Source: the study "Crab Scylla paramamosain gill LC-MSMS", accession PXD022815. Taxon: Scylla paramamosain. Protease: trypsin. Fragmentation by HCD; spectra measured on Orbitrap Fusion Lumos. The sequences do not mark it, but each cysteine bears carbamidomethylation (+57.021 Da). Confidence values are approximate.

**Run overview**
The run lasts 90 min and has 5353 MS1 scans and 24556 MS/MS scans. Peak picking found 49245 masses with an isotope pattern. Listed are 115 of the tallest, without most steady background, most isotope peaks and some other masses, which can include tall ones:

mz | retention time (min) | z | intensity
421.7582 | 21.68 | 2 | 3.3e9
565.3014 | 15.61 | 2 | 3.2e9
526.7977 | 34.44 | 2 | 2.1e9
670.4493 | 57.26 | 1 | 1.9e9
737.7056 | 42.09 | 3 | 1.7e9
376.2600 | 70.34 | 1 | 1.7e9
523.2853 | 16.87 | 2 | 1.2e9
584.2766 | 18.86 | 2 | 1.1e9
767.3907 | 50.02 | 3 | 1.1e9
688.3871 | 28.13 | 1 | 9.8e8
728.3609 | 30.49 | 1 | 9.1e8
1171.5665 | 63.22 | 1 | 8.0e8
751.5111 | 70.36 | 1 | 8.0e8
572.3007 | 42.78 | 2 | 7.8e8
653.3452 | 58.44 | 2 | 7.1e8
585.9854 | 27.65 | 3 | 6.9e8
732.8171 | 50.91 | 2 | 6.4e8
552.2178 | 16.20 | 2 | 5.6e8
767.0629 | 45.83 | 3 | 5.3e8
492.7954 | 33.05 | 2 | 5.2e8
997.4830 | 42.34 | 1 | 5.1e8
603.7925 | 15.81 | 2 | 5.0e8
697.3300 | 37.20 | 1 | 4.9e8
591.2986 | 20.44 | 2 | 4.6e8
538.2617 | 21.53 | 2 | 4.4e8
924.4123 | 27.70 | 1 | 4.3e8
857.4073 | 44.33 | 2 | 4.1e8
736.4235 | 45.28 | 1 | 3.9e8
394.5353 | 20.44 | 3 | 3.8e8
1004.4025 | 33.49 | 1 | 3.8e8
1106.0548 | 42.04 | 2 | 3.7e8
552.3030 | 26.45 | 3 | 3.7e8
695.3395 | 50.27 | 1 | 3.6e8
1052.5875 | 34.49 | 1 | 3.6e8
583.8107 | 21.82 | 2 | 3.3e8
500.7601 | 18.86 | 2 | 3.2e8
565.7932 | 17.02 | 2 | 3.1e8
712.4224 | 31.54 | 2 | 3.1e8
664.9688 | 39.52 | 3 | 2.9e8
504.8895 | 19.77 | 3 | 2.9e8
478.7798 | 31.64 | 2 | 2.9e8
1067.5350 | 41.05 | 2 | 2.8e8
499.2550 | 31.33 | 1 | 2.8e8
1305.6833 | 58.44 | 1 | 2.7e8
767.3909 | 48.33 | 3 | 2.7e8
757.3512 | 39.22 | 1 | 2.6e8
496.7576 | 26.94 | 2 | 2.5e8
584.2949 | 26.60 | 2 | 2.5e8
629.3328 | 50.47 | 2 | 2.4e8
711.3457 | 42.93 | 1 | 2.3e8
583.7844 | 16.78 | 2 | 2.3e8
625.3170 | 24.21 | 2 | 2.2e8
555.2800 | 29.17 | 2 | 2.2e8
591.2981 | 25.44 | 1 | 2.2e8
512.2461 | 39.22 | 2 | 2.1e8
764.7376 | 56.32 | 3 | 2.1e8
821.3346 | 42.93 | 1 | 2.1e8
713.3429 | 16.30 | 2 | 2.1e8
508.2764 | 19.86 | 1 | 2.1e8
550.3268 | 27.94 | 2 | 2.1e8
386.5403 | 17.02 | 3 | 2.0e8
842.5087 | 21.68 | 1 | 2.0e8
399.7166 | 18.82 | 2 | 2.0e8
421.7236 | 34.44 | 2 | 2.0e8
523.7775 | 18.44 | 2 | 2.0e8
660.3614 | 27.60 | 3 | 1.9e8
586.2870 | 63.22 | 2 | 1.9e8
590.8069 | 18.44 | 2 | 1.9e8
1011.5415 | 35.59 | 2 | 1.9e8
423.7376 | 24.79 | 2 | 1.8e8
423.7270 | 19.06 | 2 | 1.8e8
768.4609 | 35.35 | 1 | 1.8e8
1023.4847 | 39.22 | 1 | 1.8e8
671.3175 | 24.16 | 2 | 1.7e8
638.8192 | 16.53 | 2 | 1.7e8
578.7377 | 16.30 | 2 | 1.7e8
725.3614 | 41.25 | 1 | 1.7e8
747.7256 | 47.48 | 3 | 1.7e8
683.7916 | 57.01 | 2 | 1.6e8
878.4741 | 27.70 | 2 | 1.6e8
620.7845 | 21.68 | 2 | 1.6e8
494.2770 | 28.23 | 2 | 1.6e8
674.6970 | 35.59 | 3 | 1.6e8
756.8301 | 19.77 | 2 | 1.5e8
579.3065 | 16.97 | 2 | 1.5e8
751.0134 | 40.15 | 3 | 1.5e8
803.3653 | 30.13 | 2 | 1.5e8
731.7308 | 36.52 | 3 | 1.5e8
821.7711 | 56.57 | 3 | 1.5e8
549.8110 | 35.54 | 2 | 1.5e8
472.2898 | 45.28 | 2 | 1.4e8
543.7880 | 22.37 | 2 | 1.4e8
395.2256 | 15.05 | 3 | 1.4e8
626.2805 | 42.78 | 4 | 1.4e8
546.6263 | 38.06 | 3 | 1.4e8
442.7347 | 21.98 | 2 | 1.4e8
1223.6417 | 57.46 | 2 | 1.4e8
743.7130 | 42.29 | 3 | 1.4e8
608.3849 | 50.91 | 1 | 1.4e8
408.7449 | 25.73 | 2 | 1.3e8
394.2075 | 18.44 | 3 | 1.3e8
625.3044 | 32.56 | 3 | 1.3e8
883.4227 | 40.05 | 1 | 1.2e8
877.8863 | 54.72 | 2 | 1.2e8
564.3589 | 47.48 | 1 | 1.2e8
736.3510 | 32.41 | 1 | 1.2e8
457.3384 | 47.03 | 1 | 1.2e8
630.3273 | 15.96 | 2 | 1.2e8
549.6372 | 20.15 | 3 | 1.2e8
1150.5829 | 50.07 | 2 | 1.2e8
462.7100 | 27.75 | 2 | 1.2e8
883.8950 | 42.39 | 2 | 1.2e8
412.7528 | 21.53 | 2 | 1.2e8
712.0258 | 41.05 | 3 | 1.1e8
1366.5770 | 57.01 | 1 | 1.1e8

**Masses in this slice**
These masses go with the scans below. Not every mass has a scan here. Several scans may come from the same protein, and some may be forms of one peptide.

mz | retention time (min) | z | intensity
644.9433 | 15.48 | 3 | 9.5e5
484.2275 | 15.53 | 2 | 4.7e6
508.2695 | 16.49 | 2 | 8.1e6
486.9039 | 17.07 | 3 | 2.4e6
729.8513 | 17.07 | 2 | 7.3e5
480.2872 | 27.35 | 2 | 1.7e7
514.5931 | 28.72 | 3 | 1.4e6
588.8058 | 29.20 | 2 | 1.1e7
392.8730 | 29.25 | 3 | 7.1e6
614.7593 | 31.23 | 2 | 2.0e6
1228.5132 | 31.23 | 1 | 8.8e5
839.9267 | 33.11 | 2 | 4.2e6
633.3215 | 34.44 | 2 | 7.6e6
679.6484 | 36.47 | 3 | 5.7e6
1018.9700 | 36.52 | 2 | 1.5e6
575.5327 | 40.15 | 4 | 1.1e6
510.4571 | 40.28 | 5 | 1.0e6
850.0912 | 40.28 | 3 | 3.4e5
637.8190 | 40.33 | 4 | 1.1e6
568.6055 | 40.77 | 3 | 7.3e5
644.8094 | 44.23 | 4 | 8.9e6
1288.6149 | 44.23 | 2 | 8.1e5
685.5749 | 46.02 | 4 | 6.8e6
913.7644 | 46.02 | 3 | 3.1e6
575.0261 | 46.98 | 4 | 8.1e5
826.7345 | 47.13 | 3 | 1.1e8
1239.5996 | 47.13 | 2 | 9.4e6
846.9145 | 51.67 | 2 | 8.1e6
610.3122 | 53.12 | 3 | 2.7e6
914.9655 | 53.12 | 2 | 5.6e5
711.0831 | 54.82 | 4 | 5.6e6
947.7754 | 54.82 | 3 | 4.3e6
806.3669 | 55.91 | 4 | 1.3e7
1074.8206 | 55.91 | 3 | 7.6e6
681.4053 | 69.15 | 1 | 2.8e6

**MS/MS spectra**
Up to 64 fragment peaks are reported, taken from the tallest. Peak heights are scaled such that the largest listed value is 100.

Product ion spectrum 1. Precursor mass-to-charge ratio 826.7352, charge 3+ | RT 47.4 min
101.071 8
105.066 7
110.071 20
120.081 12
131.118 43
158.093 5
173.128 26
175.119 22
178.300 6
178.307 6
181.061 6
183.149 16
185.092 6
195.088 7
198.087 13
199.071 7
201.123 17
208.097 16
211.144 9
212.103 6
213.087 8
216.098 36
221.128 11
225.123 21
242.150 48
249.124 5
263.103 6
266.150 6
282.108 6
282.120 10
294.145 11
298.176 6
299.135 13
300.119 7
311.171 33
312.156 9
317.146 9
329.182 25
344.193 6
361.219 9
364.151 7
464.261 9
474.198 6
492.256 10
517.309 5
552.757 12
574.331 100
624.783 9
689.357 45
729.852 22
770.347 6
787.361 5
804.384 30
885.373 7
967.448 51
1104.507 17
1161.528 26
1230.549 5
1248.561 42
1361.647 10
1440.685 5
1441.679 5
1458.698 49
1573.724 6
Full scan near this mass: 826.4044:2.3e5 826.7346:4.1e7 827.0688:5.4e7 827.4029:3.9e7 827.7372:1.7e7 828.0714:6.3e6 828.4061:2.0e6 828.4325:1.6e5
Assignments: 101.071: imm(Q); 110.071: imm(H); 120.081: imm(F); 158.093: y1-NH3; 173.128: SL-CO internal; 175.119: y1; 183.149: PL-CO internal; 185.092: DP-CO internal; 195.088: GH internal; 198.087: QS-H2O internal; 201.123: SL internal; 211.144: PL internal; 213.087: DP internal; 216.098: QS internal; 221.128: TF-CO internal; 225.123: b2-NH3; 242.150: b2; 249.124: TF internal; 263.103: FD internal; 282.120: SGH internal; 298.176: PLS internal; 299.135: SQT-H2O internal; 311.171: b3-H2O; 312.156: b3-NH3; 317.146: SQT internal; 329.182: b3; 344.193: y3-NH3; 361.219: y3; 364.151: TFD internal; 492.256: PLSGH internal; 517.309: y5; 552.757: y10(2+); 574.331: y6; 624.783: y12(2+); 689.357: y7; 729.852: y14(2+); 787.361: y15(2+); 804.384: y8; 967.448: y9; 1104.507: y10; 1161.528: y11; 1230.549: y12-H2O; 1248.561: y12; 1361.647: y13; 1440.685: y14-H2O; 1441.679: y14-NH3; 1458.698: y14; 1573.724: y15
ID: LQSLSQTFDPLSGHYDDGGVSVR
Confidence: secure
From: Tyrosinase copper-binding domain-containing protein (O3P69_015327, A0AAW0T520)

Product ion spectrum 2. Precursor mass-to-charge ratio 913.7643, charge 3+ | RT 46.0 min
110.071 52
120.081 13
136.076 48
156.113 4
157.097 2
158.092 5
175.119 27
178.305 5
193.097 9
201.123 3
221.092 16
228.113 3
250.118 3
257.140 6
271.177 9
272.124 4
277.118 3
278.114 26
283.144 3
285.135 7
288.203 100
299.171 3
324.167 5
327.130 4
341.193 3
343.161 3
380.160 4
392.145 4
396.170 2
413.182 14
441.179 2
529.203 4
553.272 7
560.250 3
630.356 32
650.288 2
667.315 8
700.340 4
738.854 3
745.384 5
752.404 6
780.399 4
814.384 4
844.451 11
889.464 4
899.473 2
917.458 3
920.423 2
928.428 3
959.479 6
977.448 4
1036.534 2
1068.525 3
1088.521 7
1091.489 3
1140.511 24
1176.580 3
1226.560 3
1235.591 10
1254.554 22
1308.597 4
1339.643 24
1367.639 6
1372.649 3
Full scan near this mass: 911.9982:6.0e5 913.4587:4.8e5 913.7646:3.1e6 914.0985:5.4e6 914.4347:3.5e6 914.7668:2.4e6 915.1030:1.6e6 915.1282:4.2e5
Assignments: 110.071: imm(H); 120.081: imm(F); 136.076: imm(Y); 157.097: GV internal; 158.092: y1-NH3; 175.119: y1; 193.097: a2; 221.092: b2; 250.118: a3; 257.140: HF-CO internal; 271.177: y2-NH3; 272.124: VDG internal; 277.118: FE internal; 278.114: b3; 285.135: HF internal; 288.203: y2; 327.130: PDN internal; 341.193: PSR internal; 343.161: DNI internal; 392.145: FED internal; 413.182: a4; 441.179: b4; 529.203: HFED internal; 553.272: PSRPD internal; 630.356: y6; 667.315: PSRPDN internal; 745.384: y7; 844.451: y8; 928.428: b8; 959.479: y9; 1088.521: y10; 1140.511: b10; 1226.560: a11; 1235.591: y11; 1254.554: b11; 1339.643: a12; 1367.639: b12; 1372.649: y12
ID: YGGYFPSRPDNIHFEDVDGVADIR
Confidence: secure
From: Tyrosinase copper-binding domain-containing protein (O3P69_015327, A0AAW0T520)

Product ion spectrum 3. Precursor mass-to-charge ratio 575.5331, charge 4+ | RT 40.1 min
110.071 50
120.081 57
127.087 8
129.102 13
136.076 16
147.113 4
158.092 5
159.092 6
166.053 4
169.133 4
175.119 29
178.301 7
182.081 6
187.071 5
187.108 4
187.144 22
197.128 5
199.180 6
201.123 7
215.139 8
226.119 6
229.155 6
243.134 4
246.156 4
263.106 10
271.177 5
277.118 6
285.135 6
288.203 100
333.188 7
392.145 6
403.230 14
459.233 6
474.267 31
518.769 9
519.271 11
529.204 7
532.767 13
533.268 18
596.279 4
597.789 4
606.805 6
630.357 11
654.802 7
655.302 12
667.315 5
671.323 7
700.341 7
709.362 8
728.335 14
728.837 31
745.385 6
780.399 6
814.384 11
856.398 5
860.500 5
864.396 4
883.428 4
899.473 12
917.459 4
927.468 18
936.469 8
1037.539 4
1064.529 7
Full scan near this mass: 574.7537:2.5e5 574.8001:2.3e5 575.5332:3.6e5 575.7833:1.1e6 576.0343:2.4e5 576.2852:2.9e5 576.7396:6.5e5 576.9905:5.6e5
Relative to scan 2, the neutral mass is about 440.17 Da lighter. Shared peaks include that scan's y1, y2, y6 and y7. Shifted by that mass: scan 2's b10 to 700.341 (b6 here), b11 to 814.384 (b7 here), b12 to 927.468 (b8 here).
Assignments: 110.071: imm(H); 120.081: imm(F); 158.092: y1-NH3; 175.119: y1; 187.071: AD internal; 271.177: y2-NH3; 277.118: FE internal; 285.135: HF internal; 288.203: y2; 392.145: FED internal; 403.230: y3; 474.267: y4; 529.204: HFED internal; 532.767: b9(2+); 597.789: b10-NH3(2+); 630.357: y6; 667.315: PSRPDN internal; 700.341: b6; 728.335: b12(2+); 745.385: y7; 814.384: b7; 899.473: a8; 927.468: b8; 1064.529: b9
ID: FPSRPDNIHFEDVDGVADIR
Confidence: secure
From: Tyrosinase copper-binding domain-containing protein (O3P69_015327, A0AAW0T520)

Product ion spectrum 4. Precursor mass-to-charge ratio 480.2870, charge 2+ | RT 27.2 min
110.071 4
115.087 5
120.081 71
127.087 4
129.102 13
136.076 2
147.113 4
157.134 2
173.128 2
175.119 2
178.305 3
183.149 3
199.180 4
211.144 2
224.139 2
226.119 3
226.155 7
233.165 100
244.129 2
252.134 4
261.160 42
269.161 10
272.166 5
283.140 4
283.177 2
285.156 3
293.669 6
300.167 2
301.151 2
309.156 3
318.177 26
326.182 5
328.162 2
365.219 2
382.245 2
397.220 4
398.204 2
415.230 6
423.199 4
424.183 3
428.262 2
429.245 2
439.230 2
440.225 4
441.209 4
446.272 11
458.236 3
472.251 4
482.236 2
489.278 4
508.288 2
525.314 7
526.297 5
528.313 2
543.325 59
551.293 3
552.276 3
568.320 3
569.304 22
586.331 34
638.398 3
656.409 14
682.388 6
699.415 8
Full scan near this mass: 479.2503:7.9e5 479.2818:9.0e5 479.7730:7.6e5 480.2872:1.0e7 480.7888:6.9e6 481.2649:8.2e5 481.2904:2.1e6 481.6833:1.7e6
Assignments: 120.081: imm(F); 129.102: y1-H2O; 147.113: y1; 183.149: IP-CO internal; 211.144: IP internal; 226.155: PK internal; 244.129: y2-NH3; 272.166: y5(2+); 283.177: PKG internal; 300.167: y3-H2O; 301.151: y3-NH3; 318.177: y3; 397.220: PKGN internal; 428.262: y4-H2O; 429.245: y4-NH3; 446.272: y4; 526.297: y5-NH3; 543.325: y5; 656.409: y6; 682.388: b6-NH3; 699.415: b6
ID: [+43.0058]-FLIPKGNK
Confidence: probable
From: Tyrosinase copper-binding domain-containing protein (O3P69_015327, A0AAW0T520)

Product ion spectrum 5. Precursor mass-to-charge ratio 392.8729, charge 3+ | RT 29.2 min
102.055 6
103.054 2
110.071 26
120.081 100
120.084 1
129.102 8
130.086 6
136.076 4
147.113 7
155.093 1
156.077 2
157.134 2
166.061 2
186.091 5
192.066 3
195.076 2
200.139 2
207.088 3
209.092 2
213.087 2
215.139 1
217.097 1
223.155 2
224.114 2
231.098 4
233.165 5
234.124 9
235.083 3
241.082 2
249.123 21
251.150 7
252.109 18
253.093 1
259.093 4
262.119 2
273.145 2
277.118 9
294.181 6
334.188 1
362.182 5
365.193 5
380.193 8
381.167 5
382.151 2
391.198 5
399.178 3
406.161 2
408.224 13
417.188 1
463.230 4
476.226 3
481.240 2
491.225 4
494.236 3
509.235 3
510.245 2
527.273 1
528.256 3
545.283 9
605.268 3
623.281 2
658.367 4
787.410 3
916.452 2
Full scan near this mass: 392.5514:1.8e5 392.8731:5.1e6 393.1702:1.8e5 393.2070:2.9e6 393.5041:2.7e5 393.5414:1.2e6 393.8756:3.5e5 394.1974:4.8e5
Assignments: 102.055: imm(E); 110.071: imm(H); 120.081: imm(F); 129.102: y1-H2O; 130.086: y1-NH3; 147.113: y1; 223.155: LH-CO internal; 224.114: HN-CO internal; 231.098: EE-CO internal; 233.165: a2; 234.124: NF-CO internal; 241.082: EE-H2O internal; 249.123: FE-CO internal; 251.150: LH internal; 252.109: HN internal; 259.093: EE internal; 262.119: NF internal; 273.145: y4(2+); 277.118: FE internal; 294.181: y2; 362.182: ELH-H2O internal; 365.193: LHN internal; 380.193: ELH internal; 391.198: y3-NH3; 399.178: HNF internal; 406.161: FEE internal; 408.224: y3; 494.236: ELHN internal; 509.235: EELH internal; 527.273: y4-H2O; 528.256: y4-NH3; 545.283: y4; 658.367: y5; 787.410: y6; 916.452: y7
ID: IFEELHNFK
Confidence: secure
From: Tyrosinase copper-binding domain-containing protein (O3P69_015327, A0AAW0T520)

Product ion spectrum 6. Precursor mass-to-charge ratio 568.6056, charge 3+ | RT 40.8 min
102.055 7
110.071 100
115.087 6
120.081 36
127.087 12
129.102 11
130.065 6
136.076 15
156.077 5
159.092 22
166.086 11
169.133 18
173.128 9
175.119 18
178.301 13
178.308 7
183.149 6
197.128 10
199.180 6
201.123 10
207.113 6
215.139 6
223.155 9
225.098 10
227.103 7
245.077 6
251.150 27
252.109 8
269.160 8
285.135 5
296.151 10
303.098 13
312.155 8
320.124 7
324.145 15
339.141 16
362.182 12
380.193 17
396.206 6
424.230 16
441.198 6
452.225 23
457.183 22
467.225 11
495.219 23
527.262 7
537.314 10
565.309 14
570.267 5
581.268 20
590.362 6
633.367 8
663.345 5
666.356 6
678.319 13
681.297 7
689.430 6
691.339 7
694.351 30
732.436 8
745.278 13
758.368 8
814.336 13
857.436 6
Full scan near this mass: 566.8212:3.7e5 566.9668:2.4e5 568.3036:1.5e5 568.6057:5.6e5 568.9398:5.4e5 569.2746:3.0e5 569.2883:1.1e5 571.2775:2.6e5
Assignments: 102.055: imm(E); 110.071: imm(H); 159.092: imm(W); 173.128: a2; 201.123: b2; 312.155: PVD internal; 320.124: y2; 339.141: SNH internal; 362.182: HLE-H2O internal; 380.193: HLE internal; 396.206: b7(2+); 424.230: a4; 441.198: EPVD internal; 452.225: b4; 457.183: y3; 495.219: DELH internal; 537.314: a5; 565.309: b5; 570.267: y4; 666.356: a6; 681.297: y5-H2O; 691.339: PVDELH internal; 694.351: b6; 814.336: y6
ID: LSNHLEPVDELHWD
Confidence: secure
From: Tyrosinase copper-binding domain-containing protein (O3P69_015327, A0AAW0T520)

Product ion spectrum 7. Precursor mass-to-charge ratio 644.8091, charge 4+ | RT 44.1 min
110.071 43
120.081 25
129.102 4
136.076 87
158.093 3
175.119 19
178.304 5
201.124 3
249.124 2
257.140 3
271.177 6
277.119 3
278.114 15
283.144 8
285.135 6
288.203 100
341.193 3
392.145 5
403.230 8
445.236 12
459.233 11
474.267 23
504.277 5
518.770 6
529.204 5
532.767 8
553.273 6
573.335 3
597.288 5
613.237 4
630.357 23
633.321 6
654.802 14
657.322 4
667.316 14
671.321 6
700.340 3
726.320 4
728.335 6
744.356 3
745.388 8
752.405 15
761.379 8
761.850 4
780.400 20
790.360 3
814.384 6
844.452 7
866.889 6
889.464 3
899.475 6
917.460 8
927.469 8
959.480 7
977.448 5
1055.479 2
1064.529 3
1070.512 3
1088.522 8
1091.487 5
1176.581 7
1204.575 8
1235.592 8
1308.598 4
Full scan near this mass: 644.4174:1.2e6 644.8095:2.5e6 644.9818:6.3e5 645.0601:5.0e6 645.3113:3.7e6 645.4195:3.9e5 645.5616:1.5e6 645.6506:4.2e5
Against scan 2, this peptide measures about 163.06 Da lighter. Recurring here: that scan's y1, y2, y6, y7, y8, y9, y10 and y11. Shifted by that mass: that scan's b4 to 278.114 (b3 here), b10 to 977.448 (b9 here), b11 to 1091.487 (b10 here), b12 to 1204.575 (b11 here).
Assignments: 110.071: imm(H); 120.081: imm(F); 136.076: imm(Y); 158.093: y1-NH3; 175.119: y1; 249.124: FE-CO internal; 257.140: HF-CO internal; 271.177: y2-NH3; 277.119: FE internal; 278.114: b3; 285.135: HF internal; 288.203: y2; 341.193: PSR internal; 392.145: FED internal; 403.230: y3; 474.267: y4; 529.204: HFED internal; 553.273: PSRPD internal; 573.335: y5; 630.357: y6; 667.316: PSRPDN internal; 671.321: b12(2+); 745.388: y7; 844.452: y8; 866.889: b15(2+); 959.480: y9; 977.448: b9; 1070.512: y10-H2O; 1088.522: y10; 1091.487: b10; 1176.581: a11; 1204.575: b11; 1235.592: y11
ID: GGYFPSRPDNIHFEDVDGVADIR
Confidence: secure
From: Tyrosinase copper-binding domain-containing protein (O3P69_015327, A0AAW0T520)

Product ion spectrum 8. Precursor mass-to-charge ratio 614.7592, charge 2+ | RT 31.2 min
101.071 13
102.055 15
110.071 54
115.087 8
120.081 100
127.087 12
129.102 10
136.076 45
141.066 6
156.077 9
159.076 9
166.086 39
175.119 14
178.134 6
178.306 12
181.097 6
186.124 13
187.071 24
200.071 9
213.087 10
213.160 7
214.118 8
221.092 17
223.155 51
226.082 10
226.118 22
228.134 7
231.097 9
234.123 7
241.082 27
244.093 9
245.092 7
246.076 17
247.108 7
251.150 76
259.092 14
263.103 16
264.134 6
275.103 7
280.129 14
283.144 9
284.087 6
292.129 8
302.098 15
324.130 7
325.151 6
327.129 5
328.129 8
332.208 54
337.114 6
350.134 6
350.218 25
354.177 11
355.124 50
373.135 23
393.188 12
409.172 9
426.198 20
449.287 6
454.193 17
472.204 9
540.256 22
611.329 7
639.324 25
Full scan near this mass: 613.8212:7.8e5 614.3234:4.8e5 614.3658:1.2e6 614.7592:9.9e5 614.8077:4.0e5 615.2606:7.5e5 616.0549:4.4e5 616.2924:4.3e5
Assignments: 101.071: imm(Q); 102.055: a1; 120.081: imm(F); 136.076: imm(Y); 166.086: y1; 231.097: a2; 241.082: b2-H2O; 259.092: b2; 263.103: y2-NH3; 280.129: y2; 350.134: YGE internal; 355.124: b3-H2O; 373.135: b3; 409.172: y3; 454.193: b4-H2O; 472.204: b4
ID: EENVQYGENF
Confidence: secure
From: VWFD domain-containing protein (O3P69_000191, A0AAW0UZE0)

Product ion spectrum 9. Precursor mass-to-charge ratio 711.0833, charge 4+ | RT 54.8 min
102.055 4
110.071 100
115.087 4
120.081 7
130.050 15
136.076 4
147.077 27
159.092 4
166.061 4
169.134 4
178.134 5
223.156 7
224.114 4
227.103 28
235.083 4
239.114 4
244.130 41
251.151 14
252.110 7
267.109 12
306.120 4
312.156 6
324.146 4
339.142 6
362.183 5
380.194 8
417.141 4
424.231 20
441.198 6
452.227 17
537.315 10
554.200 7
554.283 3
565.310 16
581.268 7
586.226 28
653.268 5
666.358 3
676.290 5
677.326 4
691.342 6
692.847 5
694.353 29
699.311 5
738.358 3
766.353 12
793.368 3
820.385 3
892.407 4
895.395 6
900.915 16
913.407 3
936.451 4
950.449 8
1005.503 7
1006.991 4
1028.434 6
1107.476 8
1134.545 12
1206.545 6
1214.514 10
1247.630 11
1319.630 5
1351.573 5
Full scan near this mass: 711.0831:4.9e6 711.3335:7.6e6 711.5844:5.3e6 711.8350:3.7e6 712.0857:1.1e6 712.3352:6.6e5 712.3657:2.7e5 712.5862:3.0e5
Against scan 6, this peptide measures about 1137.51 Da heavier. Shared peaks include scan 6's b4, b5 and b6.
Assignments: 102.055: imm(E); 110.071: imm(H); 120.081: imm(F); 130.050: y1-NH3; 147.077: y1; 159.092: imm(W); 223.156: HL-CO internal; 224.114: NH-CO internal; 227.103: y2-NH3; 239.114: HE-CO internal; 244.130: y2; 251.151: HL internal; 252.110: NH internal; 267.109: HE internal; 312.156: PVD internal; 324.146: HW internal; 339.142: SNH internal; 362.183: HLE-H2O internal; 380.194: HLE internal; 417.141: WDD internal; 424.231: a4; 441.198: EPVD internal; 452.227: b4; 537.315: a5; 554.200: HWDD internal; 554.283: PVDEL internal; 565.310: b5; 666.358: a6; 677.326: b6-NH3; 691.342: PVDELH internal; 692.847: b12(2+); 694.353: b6; 892.407: b15-NH3(2+); 900.915: b15(2+); 950.449: b16(2+); 1005.503: b9; 1006.991: b17(2+); 1134.545: b10; 1247.630: b11
ID: LSNHLEPVDELHWDDVIHEGFDPQ
Confidence: secure
From: Tyrosinase copper-binding domain-containing protein (O3P69_015327, A0AAW0T520)

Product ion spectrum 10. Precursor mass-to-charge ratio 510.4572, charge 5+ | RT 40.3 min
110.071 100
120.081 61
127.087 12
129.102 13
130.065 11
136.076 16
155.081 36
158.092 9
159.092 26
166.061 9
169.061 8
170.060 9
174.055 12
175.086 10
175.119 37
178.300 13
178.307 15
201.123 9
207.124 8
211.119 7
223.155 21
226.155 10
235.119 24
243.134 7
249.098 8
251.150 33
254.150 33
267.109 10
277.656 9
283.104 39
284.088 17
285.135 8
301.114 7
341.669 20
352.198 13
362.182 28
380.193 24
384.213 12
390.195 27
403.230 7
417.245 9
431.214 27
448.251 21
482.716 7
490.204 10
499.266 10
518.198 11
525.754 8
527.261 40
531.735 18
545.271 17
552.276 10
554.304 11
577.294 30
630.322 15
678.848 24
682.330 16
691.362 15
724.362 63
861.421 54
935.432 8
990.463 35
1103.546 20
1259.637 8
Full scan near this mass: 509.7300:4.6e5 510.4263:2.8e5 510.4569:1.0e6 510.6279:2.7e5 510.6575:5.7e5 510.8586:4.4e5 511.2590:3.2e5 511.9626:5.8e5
Assignments: 110.071: imm(H); 120.081: imm(F); 127.087: PG-CO internal; 155.081: PG internal; 158.092: a2; 169.061: b2-NH3; 175.119: y1; 207.124: PH-CO internal; 235.119: PH internal; 243.134: LE internal; 249.098: EH-H2O internal; 254.150: PGV internal; 267.109: EH internal; 283.104: b3-H2O; 284.088: b3-NH3; 285.135: HF internal; 301.114: b3; 362.182: LEH-H2O internal; 380.193: LEH internal; 431.214: y7(2+); 448.251: y4; 482.716: b9-H2O(2+); 518.198: b5-NH3; 527.261: LEHF internal; 552.276: y9(2+); 577.294: y5; 630.322: y11(2+); 678.848: y12(2+); 682.330: PHGKFD internal; 724.362: y6; 861.421: y7; 990.463: y8; 1103.546: y9; 1259.637: y11
ID: QGDPHGKFDLPPGVLEHFETATR
Confidence: probable
From: Tyrosinase copper-binding domain-containing protein (O3P69_015327, A0AAW0T520)

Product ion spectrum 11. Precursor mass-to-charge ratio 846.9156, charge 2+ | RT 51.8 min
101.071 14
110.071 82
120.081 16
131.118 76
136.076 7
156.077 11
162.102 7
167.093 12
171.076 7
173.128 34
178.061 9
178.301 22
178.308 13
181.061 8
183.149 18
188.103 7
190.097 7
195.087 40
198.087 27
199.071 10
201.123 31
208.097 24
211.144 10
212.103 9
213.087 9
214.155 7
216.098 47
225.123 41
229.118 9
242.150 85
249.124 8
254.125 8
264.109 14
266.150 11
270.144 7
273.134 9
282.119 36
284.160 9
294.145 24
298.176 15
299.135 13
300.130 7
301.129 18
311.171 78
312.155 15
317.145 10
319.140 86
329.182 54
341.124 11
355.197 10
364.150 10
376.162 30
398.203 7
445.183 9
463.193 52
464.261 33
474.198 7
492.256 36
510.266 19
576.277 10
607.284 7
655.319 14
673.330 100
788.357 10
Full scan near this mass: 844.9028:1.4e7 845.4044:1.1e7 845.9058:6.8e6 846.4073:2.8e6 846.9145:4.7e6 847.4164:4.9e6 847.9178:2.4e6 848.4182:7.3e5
Compared with scan 1, this peptide measures about 785.37 Da lighter. The peaks in common include that scan's b2 and b3. Moved by the same mass: that scan's y10 to 319.140 (y2 here), y11 to 376.162 (y3 here), y12 to 463.193 (y4 here), y13 to 576.277 (y5 here), y14 to 673.330 (y6 here).
Assignments: 101.071: imm(Q); 110.071: imm(H); 120.081: imm(F); 136.076: imm(Y); 167.093: GH-CO internal; 173.128: SL-CO internal; 183.149: PL-CO internal; 188.103: QS-CO internal; 195.087: GH internal; 198.087: QS-H2O internal; 201.123: SL internal; 211.144: PL internal; 213.087: DP internal; 214.155: a2; 216.098: QS internal; 225.123: b2-NH3; 242.150: b2; 249.124: TF internal; 264.109: SGH-H2O internal; 282.119: SGH internal; 298.176: PLS internal; 299.135: SQT-H2O internal; 301.129: y2-H2O; 311.171: b3-H2O; 312.155: b3-NH3; 317.145: SQT internal; 319.140: y2; 329.182: b3; 355.197: PLSG internal; 364.150: TFD internal; 376.162: y3; 445.183: y4-H2O; 463.193: y4; 492.256: PLSGH internal; 576.277: y5; 655.319: y6-H2O; 673.330: y6; 788.357: y7
ID: LQSLSQTFDPLSGHY
Confidence: secure
From: Tyrosinase copper-binding domain-containing protein (O3P69_015327, A0AAW0T520)

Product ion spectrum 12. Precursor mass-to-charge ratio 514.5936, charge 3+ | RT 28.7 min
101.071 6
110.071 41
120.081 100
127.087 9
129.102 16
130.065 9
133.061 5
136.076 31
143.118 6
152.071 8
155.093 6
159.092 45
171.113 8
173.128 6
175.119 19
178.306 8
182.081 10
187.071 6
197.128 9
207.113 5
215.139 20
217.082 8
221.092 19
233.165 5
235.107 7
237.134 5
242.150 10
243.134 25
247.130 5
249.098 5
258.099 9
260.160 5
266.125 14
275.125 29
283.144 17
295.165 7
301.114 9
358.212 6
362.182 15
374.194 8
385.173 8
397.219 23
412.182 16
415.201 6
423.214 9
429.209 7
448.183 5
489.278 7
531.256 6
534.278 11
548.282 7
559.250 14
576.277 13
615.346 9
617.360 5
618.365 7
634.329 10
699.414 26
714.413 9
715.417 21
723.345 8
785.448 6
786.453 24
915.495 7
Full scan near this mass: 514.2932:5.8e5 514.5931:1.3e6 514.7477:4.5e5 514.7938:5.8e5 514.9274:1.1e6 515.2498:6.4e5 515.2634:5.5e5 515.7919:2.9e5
Assignments: 101.071: imm(Q); 110.071: imm(H); 120.081: imm(F); 159.092: imm(W); 242.150: y2-H2O; 243.134: y2-NH3; 260.160: y2; 301.114: GEN internal; 374.194: VHH internal; 397.219: y3; 412.182: b4-NH3; 423.214: WVH internal; 429.209: b4; 448.183: GENF internal; 534.278: y4; 548.282: a5; 559.250: b5-NH3; 576.277: b5; 723.345: b6
ID: KGENFFWVHHQL
Confidence: secure
From: Tyrosinase copper-binding domain-containing protein (O3P69_015327, A0AAW0T520)

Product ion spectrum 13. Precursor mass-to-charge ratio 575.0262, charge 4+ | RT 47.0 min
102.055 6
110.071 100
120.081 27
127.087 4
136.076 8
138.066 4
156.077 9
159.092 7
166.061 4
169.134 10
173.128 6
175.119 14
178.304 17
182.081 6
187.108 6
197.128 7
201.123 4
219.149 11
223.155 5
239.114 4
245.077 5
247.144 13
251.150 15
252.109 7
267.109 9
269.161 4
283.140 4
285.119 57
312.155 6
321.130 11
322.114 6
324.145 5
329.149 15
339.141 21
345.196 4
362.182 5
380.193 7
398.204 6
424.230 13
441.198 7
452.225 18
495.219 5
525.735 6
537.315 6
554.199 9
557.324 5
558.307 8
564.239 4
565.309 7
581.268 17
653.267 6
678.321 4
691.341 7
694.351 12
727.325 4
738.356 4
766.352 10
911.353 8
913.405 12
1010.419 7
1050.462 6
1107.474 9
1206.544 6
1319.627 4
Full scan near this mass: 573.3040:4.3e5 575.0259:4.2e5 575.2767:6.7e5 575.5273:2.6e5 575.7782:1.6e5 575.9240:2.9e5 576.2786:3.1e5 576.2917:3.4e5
Compared with scan 9, this peptide measures about 544.23 Da lighter. Shared peaks include that scan's b4, b5 and b6.
Assignments: 102.055: imm(E); 110.071: imm(H); 159.092: imm(W); 173.128: a2; 201.123: b2; 267.109: y2-H2O; 285.119: y2; 312.155: PVD internal; 321.130: SNH-H2O internal; 339.141: SNH internal; 380.193: y3-H2O; 398.204: y3; 424.230: a4; 441.198: EPVD internal; 452.225: b4; 495.219: DELH internal; 525.735: y8(2+); 537.315: a5; 554.199: HWDD internal; 565.309: b5; 691.341: PVDELH internal; 694.351: b6; 727.325: y6; 913.405: y7; 1050.462: y8
ID: LSNHLEPVDELHWDDVIHE
Confidence: secure
From: Tyrosinase copper-binding domain-containing protein (O3P69_015327, A0AAW0T520)

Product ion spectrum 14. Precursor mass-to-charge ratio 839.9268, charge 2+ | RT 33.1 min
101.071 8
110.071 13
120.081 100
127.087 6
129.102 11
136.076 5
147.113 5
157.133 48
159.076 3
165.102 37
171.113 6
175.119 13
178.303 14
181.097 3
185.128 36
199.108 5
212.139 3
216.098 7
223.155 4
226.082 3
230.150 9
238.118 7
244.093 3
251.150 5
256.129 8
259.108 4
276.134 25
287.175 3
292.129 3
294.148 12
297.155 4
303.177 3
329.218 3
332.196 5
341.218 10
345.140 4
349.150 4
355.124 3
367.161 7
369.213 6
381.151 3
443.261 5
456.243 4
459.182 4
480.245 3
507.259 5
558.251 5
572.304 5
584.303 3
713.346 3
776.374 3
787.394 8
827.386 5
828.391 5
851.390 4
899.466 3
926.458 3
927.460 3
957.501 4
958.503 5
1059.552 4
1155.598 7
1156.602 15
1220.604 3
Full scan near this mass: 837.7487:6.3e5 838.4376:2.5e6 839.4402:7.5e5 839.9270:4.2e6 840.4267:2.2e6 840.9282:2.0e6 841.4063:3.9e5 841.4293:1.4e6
Assignments: 101.071: imm(Q); 120.081: imm(F); 129.102: y1-H2O; 147.113: y1; 157.133: a2; 185.128: b2; 230.150: y2-CH4SO; 238.118: PTG-H2O internal; 256.129: PTG internal; 294.148: y2; 329.218: y3-CH4SO; 332.196: b3; 345.140: SQE internal; 369.213: PTGL internal; 443.261: y4-CH4SO; 456.243: PTGLS internal; 459.182: SQEN internal; 507.259: y4; 572.304: y5-CH4SO; 584.303: PTGLSQ internal; 787.394: y7-CH4SO; 851.390: y7; 957.501: y9-CH4SO; 958.503: y9-CH4SO iso1; 1155.598: y11-CH4SO
ID: AIFQPTGLSQENVM[+15.9949]K
Confidence: probable
From: VWFD domain-containing protein (O3P69_000191, A0AAW0UZE0)

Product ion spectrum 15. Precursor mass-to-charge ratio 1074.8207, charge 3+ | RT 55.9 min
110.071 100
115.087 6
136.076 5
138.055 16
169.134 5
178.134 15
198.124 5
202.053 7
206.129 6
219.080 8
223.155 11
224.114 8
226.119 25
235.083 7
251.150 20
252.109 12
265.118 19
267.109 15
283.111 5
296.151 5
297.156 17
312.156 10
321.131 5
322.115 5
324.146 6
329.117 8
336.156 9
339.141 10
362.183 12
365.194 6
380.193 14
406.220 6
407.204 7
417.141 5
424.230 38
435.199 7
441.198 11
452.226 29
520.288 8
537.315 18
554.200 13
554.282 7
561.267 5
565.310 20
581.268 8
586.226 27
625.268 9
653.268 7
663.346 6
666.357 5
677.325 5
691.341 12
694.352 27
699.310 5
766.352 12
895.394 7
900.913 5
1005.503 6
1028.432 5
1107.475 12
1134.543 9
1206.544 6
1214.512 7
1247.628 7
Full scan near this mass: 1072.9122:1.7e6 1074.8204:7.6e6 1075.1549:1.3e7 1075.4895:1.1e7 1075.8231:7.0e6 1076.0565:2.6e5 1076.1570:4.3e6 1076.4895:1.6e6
Compared with scan 9, this peptide measures about 381.14 Da heavier. Recurring here: that scan's b4, b5, b6, b9, b10, b11 and b15(2+). Moved by the same mass: that scan's y2 to 625.268 (y5 here).
Assignments: 110.071: imm(H); 136.076: imm(Y); 265.118: y2-CH4SO; 297.156: b3-H2O; 312.156: PVD internal; 321.131: SNH-H2O internal; 329.117: y2; 336.156: y3-CH4SO; 339.141: SNH internal; 362.183: HLE-H2O internal; 365.194: NHL internal; 380.193: HLE internal; 417.141: WDD internal; 424.230: a4; 435.199: b4-NH3; 441.198: EPVD internal; 452.226: b4; 537.315: a5; 554.200: HWDD internal; 554.282: PVDEL internal; 561.267: y5-CH4SO; 565.310: b5; 625.268: y5; 666.357: a6; 677.325: b6-NH3; 691.341: PVDELH internal; 694.352: b6; 900.913: b15(2+); 1005.503: b9; 1134.543: b10; 1247.628: b11
ID: LSNHLEPVDELHWDDVIHEGFDPQAM[+15.9949]Y
Confidence: probable
From: Tyrosinase copper-binding domain-containing protein (O3P69_015327, A0AAW0T520)

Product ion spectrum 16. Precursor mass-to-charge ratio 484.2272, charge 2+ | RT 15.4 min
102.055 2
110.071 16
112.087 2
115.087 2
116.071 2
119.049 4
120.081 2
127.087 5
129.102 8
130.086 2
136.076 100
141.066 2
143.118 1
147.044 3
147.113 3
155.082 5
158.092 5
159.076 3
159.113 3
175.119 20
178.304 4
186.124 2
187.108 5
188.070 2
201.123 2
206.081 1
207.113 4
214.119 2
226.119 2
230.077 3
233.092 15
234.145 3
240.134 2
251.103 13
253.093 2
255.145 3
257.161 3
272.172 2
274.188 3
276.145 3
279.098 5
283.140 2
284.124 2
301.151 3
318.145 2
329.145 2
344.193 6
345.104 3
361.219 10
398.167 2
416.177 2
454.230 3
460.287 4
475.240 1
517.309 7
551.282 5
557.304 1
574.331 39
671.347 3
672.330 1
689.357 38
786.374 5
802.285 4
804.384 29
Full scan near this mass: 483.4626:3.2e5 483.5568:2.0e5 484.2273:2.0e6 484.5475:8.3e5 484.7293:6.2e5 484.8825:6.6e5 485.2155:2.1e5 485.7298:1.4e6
Relative to scan 1, the neutral mass is about 1510.74 Da lighter. The peaks in common include that scan's y1, y3, y5, y6, y7 and y8.
Assignments: 112.087: imm(R-NH3); 136.076: imm(Y); 158.092: y1-NH3; 159.113: VS-CO internal; 175.119: y1; 187.108: VS internal; 214.119: GGV internal; 230.077: DGG internal; 251.103: a2; 257.161: y2-NH3; 274.188: y2; 279.098: b2; 301.151: GGVS internal; 329.145: DGGV internal; 344.193: y3-NH3; 345.104: DDGG internal; 361.219: y3; 460.287: y4; 517.309: y5; 557.304: y6-NH3; 574.331: y6; 671.347: y7-H2O; 672.330: y7-NH3; 689.357: y7; 786.374: y8-H2O; 804.384: y8
ID: YDDGGVSVR
Confidence: secure
From: Tyrosinase copper-binding domain-containing protein (O3P69_015327, A0AAW0T520)

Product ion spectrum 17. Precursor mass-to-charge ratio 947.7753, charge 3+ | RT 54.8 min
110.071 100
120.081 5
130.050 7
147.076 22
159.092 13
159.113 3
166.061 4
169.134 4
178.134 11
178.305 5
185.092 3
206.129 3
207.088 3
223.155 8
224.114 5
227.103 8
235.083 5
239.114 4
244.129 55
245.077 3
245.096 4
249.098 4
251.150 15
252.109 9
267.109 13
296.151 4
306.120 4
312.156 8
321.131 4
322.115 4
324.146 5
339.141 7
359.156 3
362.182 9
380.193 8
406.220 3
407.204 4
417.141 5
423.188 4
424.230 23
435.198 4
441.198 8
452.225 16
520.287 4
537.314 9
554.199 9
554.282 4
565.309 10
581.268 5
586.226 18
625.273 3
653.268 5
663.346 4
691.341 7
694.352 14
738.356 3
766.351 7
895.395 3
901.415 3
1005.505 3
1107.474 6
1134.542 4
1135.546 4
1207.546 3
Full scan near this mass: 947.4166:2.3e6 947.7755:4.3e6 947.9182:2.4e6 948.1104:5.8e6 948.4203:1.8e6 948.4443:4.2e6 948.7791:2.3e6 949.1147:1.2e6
Same neutral mass as scan 9, in a different charge state and at about the same time. The peaks in common include scan 9's b4, b5, b6, b9, b10, y1 and y2.
Assignments: 110.071: imm(H); 120.081: imm(F); 130.050: y1-NH3; 147.076: y1; 159.092: imm(W); 223.155: HL-CO internal; 224.114: NH-CO internal; 227.103: y2-NH3; 239.114: HE-CO internal; 244.129: y2; 245.077: DE internal; 249.098: HE-H2O internal; 251.150: HL internal; 252.109: NH internal; 267.109: HE internal; 296.151: HW-CO internal; 312.156: PVD internal; 321.131: SNH-H2O internal; 324.146: HW internal; 339.141: SNH internal; 359.156: y3; 362.182: HLE-H2O internal; 380.193: HLE internal; 417.141: WDD internal; 424.230: a4; 435.198: b4-NH3; 441.198: EPVD internal; 452.225: b4; 537.314: a5; 554.199: HWDD internal; 554.282: PVDEL internal; 565.309: b5; 691.341: PVDELH internal; 694.352: b6; 1005.505: b9; 1134.542: b10; 1135.546: b10 iso1
ID: LSNHLEPVDELHWDDVIHEGFDPQ
Confidence: probable
From: Tyrosinase copper-binding domain-containing protein (O3P69_015327, A0AAW0T520)

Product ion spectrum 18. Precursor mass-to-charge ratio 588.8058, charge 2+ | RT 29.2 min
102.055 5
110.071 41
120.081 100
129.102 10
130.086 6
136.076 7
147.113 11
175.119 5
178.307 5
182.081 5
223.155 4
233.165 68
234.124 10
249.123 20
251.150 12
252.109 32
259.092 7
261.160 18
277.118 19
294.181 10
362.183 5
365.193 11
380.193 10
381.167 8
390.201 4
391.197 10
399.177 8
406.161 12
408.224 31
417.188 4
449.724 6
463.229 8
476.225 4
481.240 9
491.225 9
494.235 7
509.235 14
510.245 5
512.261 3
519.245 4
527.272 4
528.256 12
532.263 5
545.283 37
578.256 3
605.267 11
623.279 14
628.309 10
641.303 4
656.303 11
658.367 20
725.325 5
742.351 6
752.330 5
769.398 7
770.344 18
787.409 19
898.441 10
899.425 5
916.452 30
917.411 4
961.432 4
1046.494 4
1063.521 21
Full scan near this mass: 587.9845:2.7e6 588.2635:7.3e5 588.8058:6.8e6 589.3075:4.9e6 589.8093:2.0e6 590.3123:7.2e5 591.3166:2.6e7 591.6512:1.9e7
The same neutral mass as scan 5, in a different charge state and at about the same time. Recurring here: that scan's y1, y2, y3, y4, y5, y6 and y7.
Assignments: 102.055: imm(E); 110.071: imm(H); 120.081: imm(F); 129.102: y1-H2O; 130.086: y1-NH3; 147.113: y1; 223.155: LH-CO internal; 233.165: a2; 249.123: FE-CO internal; 251.150: LH internal; 252.109: HN internal; 259.092: EE internal; 261.160: b2; 277.118: FE internal; 294.181: y2; 362.183: ELH-H2O internal; 365.193: LHN internal; 380.193: ELH internal; 390.201: b3; 391.197: y3-NH3; 399.177: HNF internal; 406.161: FEE internal; 408.224: y3; 449.724: y7-H2O(2+); 494.235: ELHN internal; 509.235: EELH internal; 512.261: LHNF internal; 519.245: b4; 527.272: y4-H2O; 528.256: y4-NH3; 532.263: y8(2+); 545.283: y4; 658.367: y5; 787.409: y6; 898.441: y7-H2O; 899.425: y7-NH3; 916.452: y7; 1046.494: y8-NH3; 1063.521: y8
ID: IFEELHNFK
Confidence: secure
From: Tyrosinase copper-binding domain-containing protein (O3P69_015327, A0AAW0T520)

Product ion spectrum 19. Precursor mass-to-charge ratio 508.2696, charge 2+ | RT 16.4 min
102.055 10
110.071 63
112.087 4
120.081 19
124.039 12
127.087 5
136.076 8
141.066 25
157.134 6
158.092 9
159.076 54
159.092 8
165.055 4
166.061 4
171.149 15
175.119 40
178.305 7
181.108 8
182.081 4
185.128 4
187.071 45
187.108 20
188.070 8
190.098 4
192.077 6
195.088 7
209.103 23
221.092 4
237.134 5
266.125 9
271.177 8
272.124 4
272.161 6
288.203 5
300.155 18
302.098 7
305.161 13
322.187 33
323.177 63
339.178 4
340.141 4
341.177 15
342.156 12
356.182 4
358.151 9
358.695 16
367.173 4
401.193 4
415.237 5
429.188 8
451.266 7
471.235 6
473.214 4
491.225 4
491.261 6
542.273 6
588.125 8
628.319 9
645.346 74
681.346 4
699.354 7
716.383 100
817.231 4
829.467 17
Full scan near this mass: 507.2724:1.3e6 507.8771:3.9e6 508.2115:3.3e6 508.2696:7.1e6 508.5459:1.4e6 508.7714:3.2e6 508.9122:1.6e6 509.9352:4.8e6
Assignments: 110.071: imm(H); 112.087: imm(R-NH3); 136.076: imm(Y); 157.134: AI-CO internal; 158.092: y1-NH3; 159.076: a2; 175.119: y1; 181.108: AH-CO internal; 185.128: AI internal; 187.071: b2; 195.088: HG internal; 209.103: AH internal; 221.092: GY internal; 266.125: AHG internal; 271.177: y2-NH3; 272.161: a3; 288.203: y2; 300.155: b3; 322.187: IAH internal; 323.177: y5(2+); 358.151: HGY internal; 358.695: y6(2+); 415.237: y7(2+); 429.188: AHGY internal; 451.266: y3; 471.235: HGYI internal; 491.261: y4-NH3; 628.319: y5-NH3; 645.346: y5; 699.354: y6-NH3; 716.383: y6; 829.467: y7
ID: DAIAHGYIR
Confidence: secure
From: Tyrosinase copper-binding domain-containing protein (O3P69_015327, A0AAW0T520)

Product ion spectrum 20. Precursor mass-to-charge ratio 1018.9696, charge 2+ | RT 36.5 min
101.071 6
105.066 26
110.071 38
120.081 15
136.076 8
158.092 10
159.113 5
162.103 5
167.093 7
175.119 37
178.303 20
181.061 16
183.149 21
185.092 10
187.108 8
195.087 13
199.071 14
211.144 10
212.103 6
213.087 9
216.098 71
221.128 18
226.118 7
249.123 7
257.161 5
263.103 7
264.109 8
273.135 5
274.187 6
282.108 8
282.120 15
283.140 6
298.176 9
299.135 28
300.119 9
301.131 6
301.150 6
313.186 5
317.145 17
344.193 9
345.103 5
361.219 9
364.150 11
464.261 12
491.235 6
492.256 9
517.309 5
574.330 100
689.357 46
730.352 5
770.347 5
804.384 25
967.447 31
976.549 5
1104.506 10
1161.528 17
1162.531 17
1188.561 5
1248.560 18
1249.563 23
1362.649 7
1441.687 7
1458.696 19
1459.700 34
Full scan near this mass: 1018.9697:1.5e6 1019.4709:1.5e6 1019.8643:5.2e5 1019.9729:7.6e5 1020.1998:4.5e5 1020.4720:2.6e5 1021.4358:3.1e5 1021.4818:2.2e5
Relative to scan 1, the neutral mass is about 441.26 Da lighter. Recurring here: scan 1's y6, y7, y8, y9, y10, y11, y12 and y14.
Assignments: 101.071: imm(Q); 110.071: imm(H); 120.081: imm(F); 136.076: imm(Y); 158.092: y1-NH3; 159.113: VS-CO internal; 167.093: GH-CO internal; 175.119: y1; 183.149: PL-CO internal; 185.092: DP-CO internal; 187.108: VS internal; 195.087: GH internal; 199.071: b2-NH3; 211.144: PL internal; 213.087: DP internal; 216.098: b2; 221.128: TF-CO internal; 249.123: TF internal; 257.161: y2-NH3; 263.103: FD internal; 264.109: SGH-H2O internal; 273.135: HY-CO internal; 274.187: y2; 282.120: SGH internal; 298.176: PLS internal; 299.135: b3-H2O; 300.119: b3-NH3; 301.131: HY internal; 301.150: GGVS internal; 317.145: b3; 344.193: y3-NH3; 345.103: DDGG internal; 361.219: y3; 364.150: TFD internal; 492.256: PLSGH internal; 517.309: y5; 574.330: y6; 689.357: y7; 804.384: y8; 967.447: y9; 1104.506: y10; 1161.528: y11; 1162.531: y11 iso1; 1248.560: y12; 1249.563: y12 iso1; 1458.696: y14; 1459.700: y14 iso1
ID: SQTFDPLSGHYDDGGVSVR
Confidence: secure
From: Tyrosinase copper-binding domain-containing protein (O3P69_015327, A0AAW0T520)

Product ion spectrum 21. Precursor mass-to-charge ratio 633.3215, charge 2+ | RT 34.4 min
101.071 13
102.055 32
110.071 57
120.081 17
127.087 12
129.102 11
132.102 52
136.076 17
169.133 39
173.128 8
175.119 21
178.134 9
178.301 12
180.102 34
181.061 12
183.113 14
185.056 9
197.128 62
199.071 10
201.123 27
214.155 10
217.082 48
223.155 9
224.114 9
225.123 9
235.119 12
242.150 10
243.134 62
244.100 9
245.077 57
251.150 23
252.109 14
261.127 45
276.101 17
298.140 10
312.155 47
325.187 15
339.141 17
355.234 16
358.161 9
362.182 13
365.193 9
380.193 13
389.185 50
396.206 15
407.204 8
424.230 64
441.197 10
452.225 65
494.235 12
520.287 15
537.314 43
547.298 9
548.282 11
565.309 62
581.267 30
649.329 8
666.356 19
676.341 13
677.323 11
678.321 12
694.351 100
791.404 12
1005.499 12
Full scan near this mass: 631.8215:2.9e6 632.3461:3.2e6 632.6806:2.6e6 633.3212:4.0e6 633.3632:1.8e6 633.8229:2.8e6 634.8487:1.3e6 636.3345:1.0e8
Relative to scan 6, this peptide measures about 438.17 Da lighter. Shared peaks include that scan's b2, b4, b5, b6 and b7(2+). Shifted by that mass: scan 6's y4 to 132.102 (y1 here).
Assignments: 102.055: imm(E); 110.071: imm(H); 132.102: y1; 173.128: a2; 183.113: b2-H2O; 201.123: b2; 243.134: y2-H2O; 298.140: b3-NH3; 312.155: PVD internal; 339.141: SNH internal; 358.161: y3-H2O; 362.182: HLE-H2O internal; 365.193: NHL internal; 380.193: HLE internal; 396.206: b7(2+); 424.230: a4; 441.197: EPVD internal; 452.225: b4; 494.235: NHLE internal; 537.314: a5; 547.298: b5-H2O; 548.282: b5-NH3; 565.309: b5; 666.356: a6; 676.341: b6-H2O; 677.323: b6-NH3; 694.351: b6; 791.404: b7; 1005.499: b9
ID: LSNHLEPVDEL
Confidence: secure
From: Tyrosinase copper-binding domain-containing protein (O3P69_015327, A0AAW0T520)

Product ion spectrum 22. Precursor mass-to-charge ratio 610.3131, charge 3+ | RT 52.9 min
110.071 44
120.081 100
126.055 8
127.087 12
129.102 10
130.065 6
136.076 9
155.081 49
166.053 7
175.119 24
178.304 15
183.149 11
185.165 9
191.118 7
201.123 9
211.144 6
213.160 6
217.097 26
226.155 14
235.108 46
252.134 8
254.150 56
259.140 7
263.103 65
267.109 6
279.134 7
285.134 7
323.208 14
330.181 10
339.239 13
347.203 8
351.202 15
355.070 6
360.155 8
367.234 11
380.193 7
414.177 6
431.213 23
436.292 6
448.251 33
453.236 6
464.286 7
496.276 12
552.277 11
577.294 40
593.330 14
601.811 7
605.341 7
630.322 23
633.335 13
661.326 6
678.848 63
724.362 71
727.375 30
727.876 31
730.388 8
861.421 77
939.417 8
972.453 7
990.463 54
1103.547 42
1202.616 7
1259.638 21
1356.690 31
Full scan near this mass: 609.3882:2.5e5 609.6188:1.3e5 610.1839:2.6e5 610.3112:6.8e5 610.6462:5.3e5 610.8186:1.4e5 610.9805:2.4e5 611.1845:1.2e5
Against scan 10, the neutral mass is about 719.33 Da lighter. Shared peaks include that scan's y7, y7(2+), y8, y9, y9(2+), y11, y11(2+) and y12(2+).
Assignments: 110.071: imm(H); 120.081: imm(F); 127.087: PG-CO internal; 155.081: PG internal; 175.119: y1; 183.149: LP-CO internal; 185.165: VL-CO internal; 211.144: LP internal; 213.160: VL internal; 235.108: a2; 252.134: PPG internal; 254.150: PGV internal; 259.140: y2-NH3; 263.103: b2; 267.109: EH internal; 285.134: HF internal; 330.181: y3-NH3; 347.203: y3; 351.202: PPGV internal; 367.234: PGVL internal; 380.193: LEH internal; 414.177: EHF internal; 431.213: y7(2+); 448.251: y4; 464.286: PPGVL internal; 496.276: PGVLE internal; 552.277: y9(2+); 577.294: y5; 593.330: PPGVLE internal; 601.811: y10(2+); 630.322: y11(2+); 633.335: PGVLEH internal; 678.848: y12(2+); 724.362: y6; 727.375: y13(2+); 727.876: y13(2+) iso1; 861.421: y7; 972.453: y8-H2O; 990.463: y8; 1103.547: y9; 1202.616: y10; 1259.638: y11; 1356.690: y12
ID: FDLPPGVLEHFETATR
Confidence: secure
From: Tyrosinase copper-binding domain-containing protein (O3P69_015327, A0AAW0T520)

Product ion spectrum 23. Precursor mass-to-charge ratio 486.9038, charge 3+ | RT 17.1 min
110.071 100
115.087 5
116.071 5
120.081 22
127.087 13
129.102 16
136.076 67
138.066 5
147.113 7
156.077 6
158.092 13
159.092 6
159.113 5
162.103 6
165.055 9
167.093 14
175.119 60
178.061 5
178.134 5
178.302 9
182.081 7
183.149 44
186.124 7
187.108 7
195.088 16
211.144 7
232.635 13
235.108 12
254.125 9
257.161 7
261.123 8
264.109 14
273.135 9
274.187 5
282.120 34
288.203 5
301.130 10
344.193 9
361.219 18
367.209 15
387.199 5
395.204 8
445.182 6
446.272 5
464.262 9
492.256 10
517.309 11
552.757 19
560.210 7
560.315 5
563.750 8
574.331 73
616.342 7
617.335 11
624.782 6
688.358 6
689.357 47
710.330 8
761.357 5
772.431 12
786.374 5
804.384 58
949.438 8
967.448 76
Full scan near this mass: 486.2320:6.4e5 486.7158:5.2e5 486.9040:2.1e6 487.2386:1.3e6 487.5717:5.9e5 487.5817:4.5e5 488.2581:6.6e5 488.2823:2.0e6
Against scan 16, this peptide measures about 491.25 Da heavier. The peaks in common include that scan's y1, y2, y3, y5, y6, y7 and y8.
Assignments: 110.071: imm(H); 136.076: imm(Y); 158.092: y1-NH3; 159.113: VS-CO internal; 167.093: GH-CO internal; 175.119: y1; 183.149: a2; 187.108: VS internal; 195.088: GH internal; 211.144: b2; 257.161: y2-NH3; 264.109: SGH-H2O internal; 273.135: HY-CO internal; 274.187: y2; 282.120: SGH internal; 301.130: HY internal; 344.193: y3-NH3; 361.219: y3; 395.204: LSGH internal; 445.182: SGHY internal; 464.262: a5; 492.256: b5; 517.309: y5; 552.757: y10(2+); 574.331: y6; 624.782: y12(2+); 689.357: y7; 786.374: y8-H2O; 804.384: y8; 949.438: y9-H2O; 967.448: y9
ID: PLSGHYDDGGVSVR
Confidence: secure
From: Tyrosinase copper-binding domain-containing protein (O3P69_015327, A0AAW0T520)

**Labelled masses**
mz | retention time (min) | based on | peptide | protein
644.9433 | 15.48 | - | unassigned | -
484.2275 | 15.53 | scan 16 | YDDGGVSVR | Tyrosinase copper-binding domain-containing protein (A0AAW0T520)
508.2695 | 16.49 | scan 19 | DAIAHGYIR | Tyrosinase copper-binding domain-containing protein (A0AAW0T520)
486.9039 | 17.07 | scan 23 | PLSGHYDDGGVSVR | Tyrosinase copper-binding domain-containing protein (A0AAW0T520)
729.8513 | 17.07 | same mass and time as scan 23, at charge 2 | PLSGHYDDGGVSVR | Tyrosinase copper-binding domain-containing protein (A0AAW0T520)
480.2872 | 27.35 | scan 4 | [+43.0058]-FLIPKGNK | Tyrosinase copper-binding domain-containing protein (A0AAW0T520)
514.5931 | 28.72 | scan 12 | KGENFFWVHHQL | Tyrosinase copper-binding domain-containing protein (A0AAW0T520)
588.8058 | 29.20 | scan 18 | IFEELHNFK | Tyrosinase copper-binding domain-containing protein (A0AAW0T520)
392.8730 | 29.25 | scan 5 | IFEELHNFK | Tyrosinase copper-binding domain-containing protein (A0AAW0T520)
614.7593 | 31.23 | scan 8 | EENVQYGENF | VWFD domain-containing protein (A0AAW0UZE0)
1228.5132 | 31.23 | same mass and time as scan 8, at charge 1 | EENVQYGENF | VWFD domain-containing protein (A0AAW0UZE0)
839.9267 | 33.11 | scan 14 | AIFQPTGLSQENVM[+15.9949]K | VWFD domain-containing protein (A0AAW0UZE0)
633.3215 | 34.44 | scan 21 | LSNHLEPVDEL | Tyrosinase copper-binding domain-containing protein (A0AAW0T520)
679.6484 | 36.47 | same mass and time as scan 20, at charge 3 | SQTFDPLSGHYDDGGVSVR | Tyrosinase copper-binding domain-containing protein (A0AAW0T520)
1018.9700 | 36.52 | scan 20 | SQTFDPLSGHYDDGGVSVR | Tyrosinase copper-binding domain-containing protein (A0AAW0T520)
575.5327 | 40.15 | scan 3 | FPSRPDNIHFEDVDGVADIR | Tyrosinase copper-binding domain-containing protein (A0AAW0T520)
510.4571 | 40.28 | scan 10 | QGDPHGKFDLPPGVLEHFETATR | Tyrosinase copper-binding domain-containing protein (A0AAW0T520)
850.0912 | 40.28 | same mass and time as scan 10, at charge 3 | QGDPHGKFDLPPGVLEHFETATR | Tyrosinase copper-binding domain-containing protein (A0AAW0T520)
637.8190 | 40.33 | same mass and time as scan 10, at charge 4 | QGDPHGKFDLPPGVLEHFETATR | Tyrosinase copper-binding domain-containing protein (A0AAW0T520)
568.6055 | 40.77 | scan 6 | LSNHLEPVDELHWD | Tyrosinase copper-binding domain-containing protein (A0AAW0T520)
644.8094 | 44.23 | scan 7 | GGYFPSRPDNIHFEDVDGVADIR | Tyrosinase copper-binding domain-containing protein (A0AAW0T520)
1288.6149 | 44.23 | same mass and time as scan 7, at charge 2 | GGYFPSRPDNIHFEDVDGVADIR | Tyrosinase copper-binding domain-containing protein (A0AAW0T520)
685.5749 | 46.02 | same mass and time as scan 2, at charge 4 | YGGYFPSRPDNIHFEDVDGVADIR | Tyrosinase copper-binding domain-containing protein (A0AAW0T520)
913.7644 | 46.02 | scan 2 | YGGYFPSRPDNIHFEDVDGVADIR | Tyrosinase copper-binding domain-containing protein (A0AAW0T520)
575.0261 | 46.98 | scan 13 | LSNHLEPVDELHWDDVIHE | Tyrosinase copper-binding domain-containing protein (A0AAW0T520)
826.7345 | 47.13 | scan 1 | LQSLSQTFDPLSGHYDDGGVSVR | Tyrosinase copper-binding domain-containing protein (A0AAW0T520)
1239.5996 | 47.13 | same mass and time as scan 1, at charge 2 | LQSLSQTFDPLSGHYDDGGVSVR | Tyrosinase copper-binding domain-containing protein (A0AAW0T520)
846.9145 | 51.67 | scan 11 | LQSLSQTFDPLSGHY | Tyrosinase copper-binding domain-containing protein (A0AAW0T520)
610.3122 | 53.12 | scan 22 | FDLPPGVLEHFETATR | Tyrosinase copper-binding domain-containing protein (A0AAW0T520)
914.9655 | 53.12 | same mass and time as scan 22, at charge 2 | FDLPPGVLEHFETATR | Tyrosinase copper-binding domain-containing protein (A0AAW0T520)
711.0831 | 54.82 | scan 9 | LSNHLEPVDELHWDDVIHEGFDPQ | Tyrosinase copper-binding domain-containing protein (A0AAW0T520)
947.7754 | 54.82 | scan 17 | LSNHLEPVDELHWDDVIHEGFDPQ | Tyrosinase copper-binding domain-containing protein (A0AAW0T520)
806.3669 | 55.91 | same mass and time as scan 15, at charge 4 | LSNHLEPVDELHWDDVIHEGFDPQAM[+15.9949]Y | Tyrosinase copper-binding domain-containing protein (A0AAW0T520)
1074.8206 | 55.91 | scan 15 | LSNHLEPVDELHWDDVIHEGFDPQAM[+15.9949]Y | Tyrosinase copper-binding domain-containing protein (A0AAW0T520)
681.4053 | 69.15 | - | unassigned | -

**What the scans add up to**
- Scans 1, 2, 3, 4, 5, 6, 7, 9, 10, 11, 12, 13, 15, 16, 17, 18, 19, 20, 21, 22 and 23: 19 peptides of Tyrosinase copper-binding domain-containing protein (O3P69_015327, A0AAW0T520). These scans cover residues 48-70, 233-244, 253-279, 281-304, 315-323, 371-393, 585-592 and 650-658 of its 668 residues.
- Scans 8 and 14: 2 peptides of VWFD domain-containing protein (O3P69_000191, A0AAW0UZE0). These scans cover residues 365-379 and 431-440 of its 458 residues.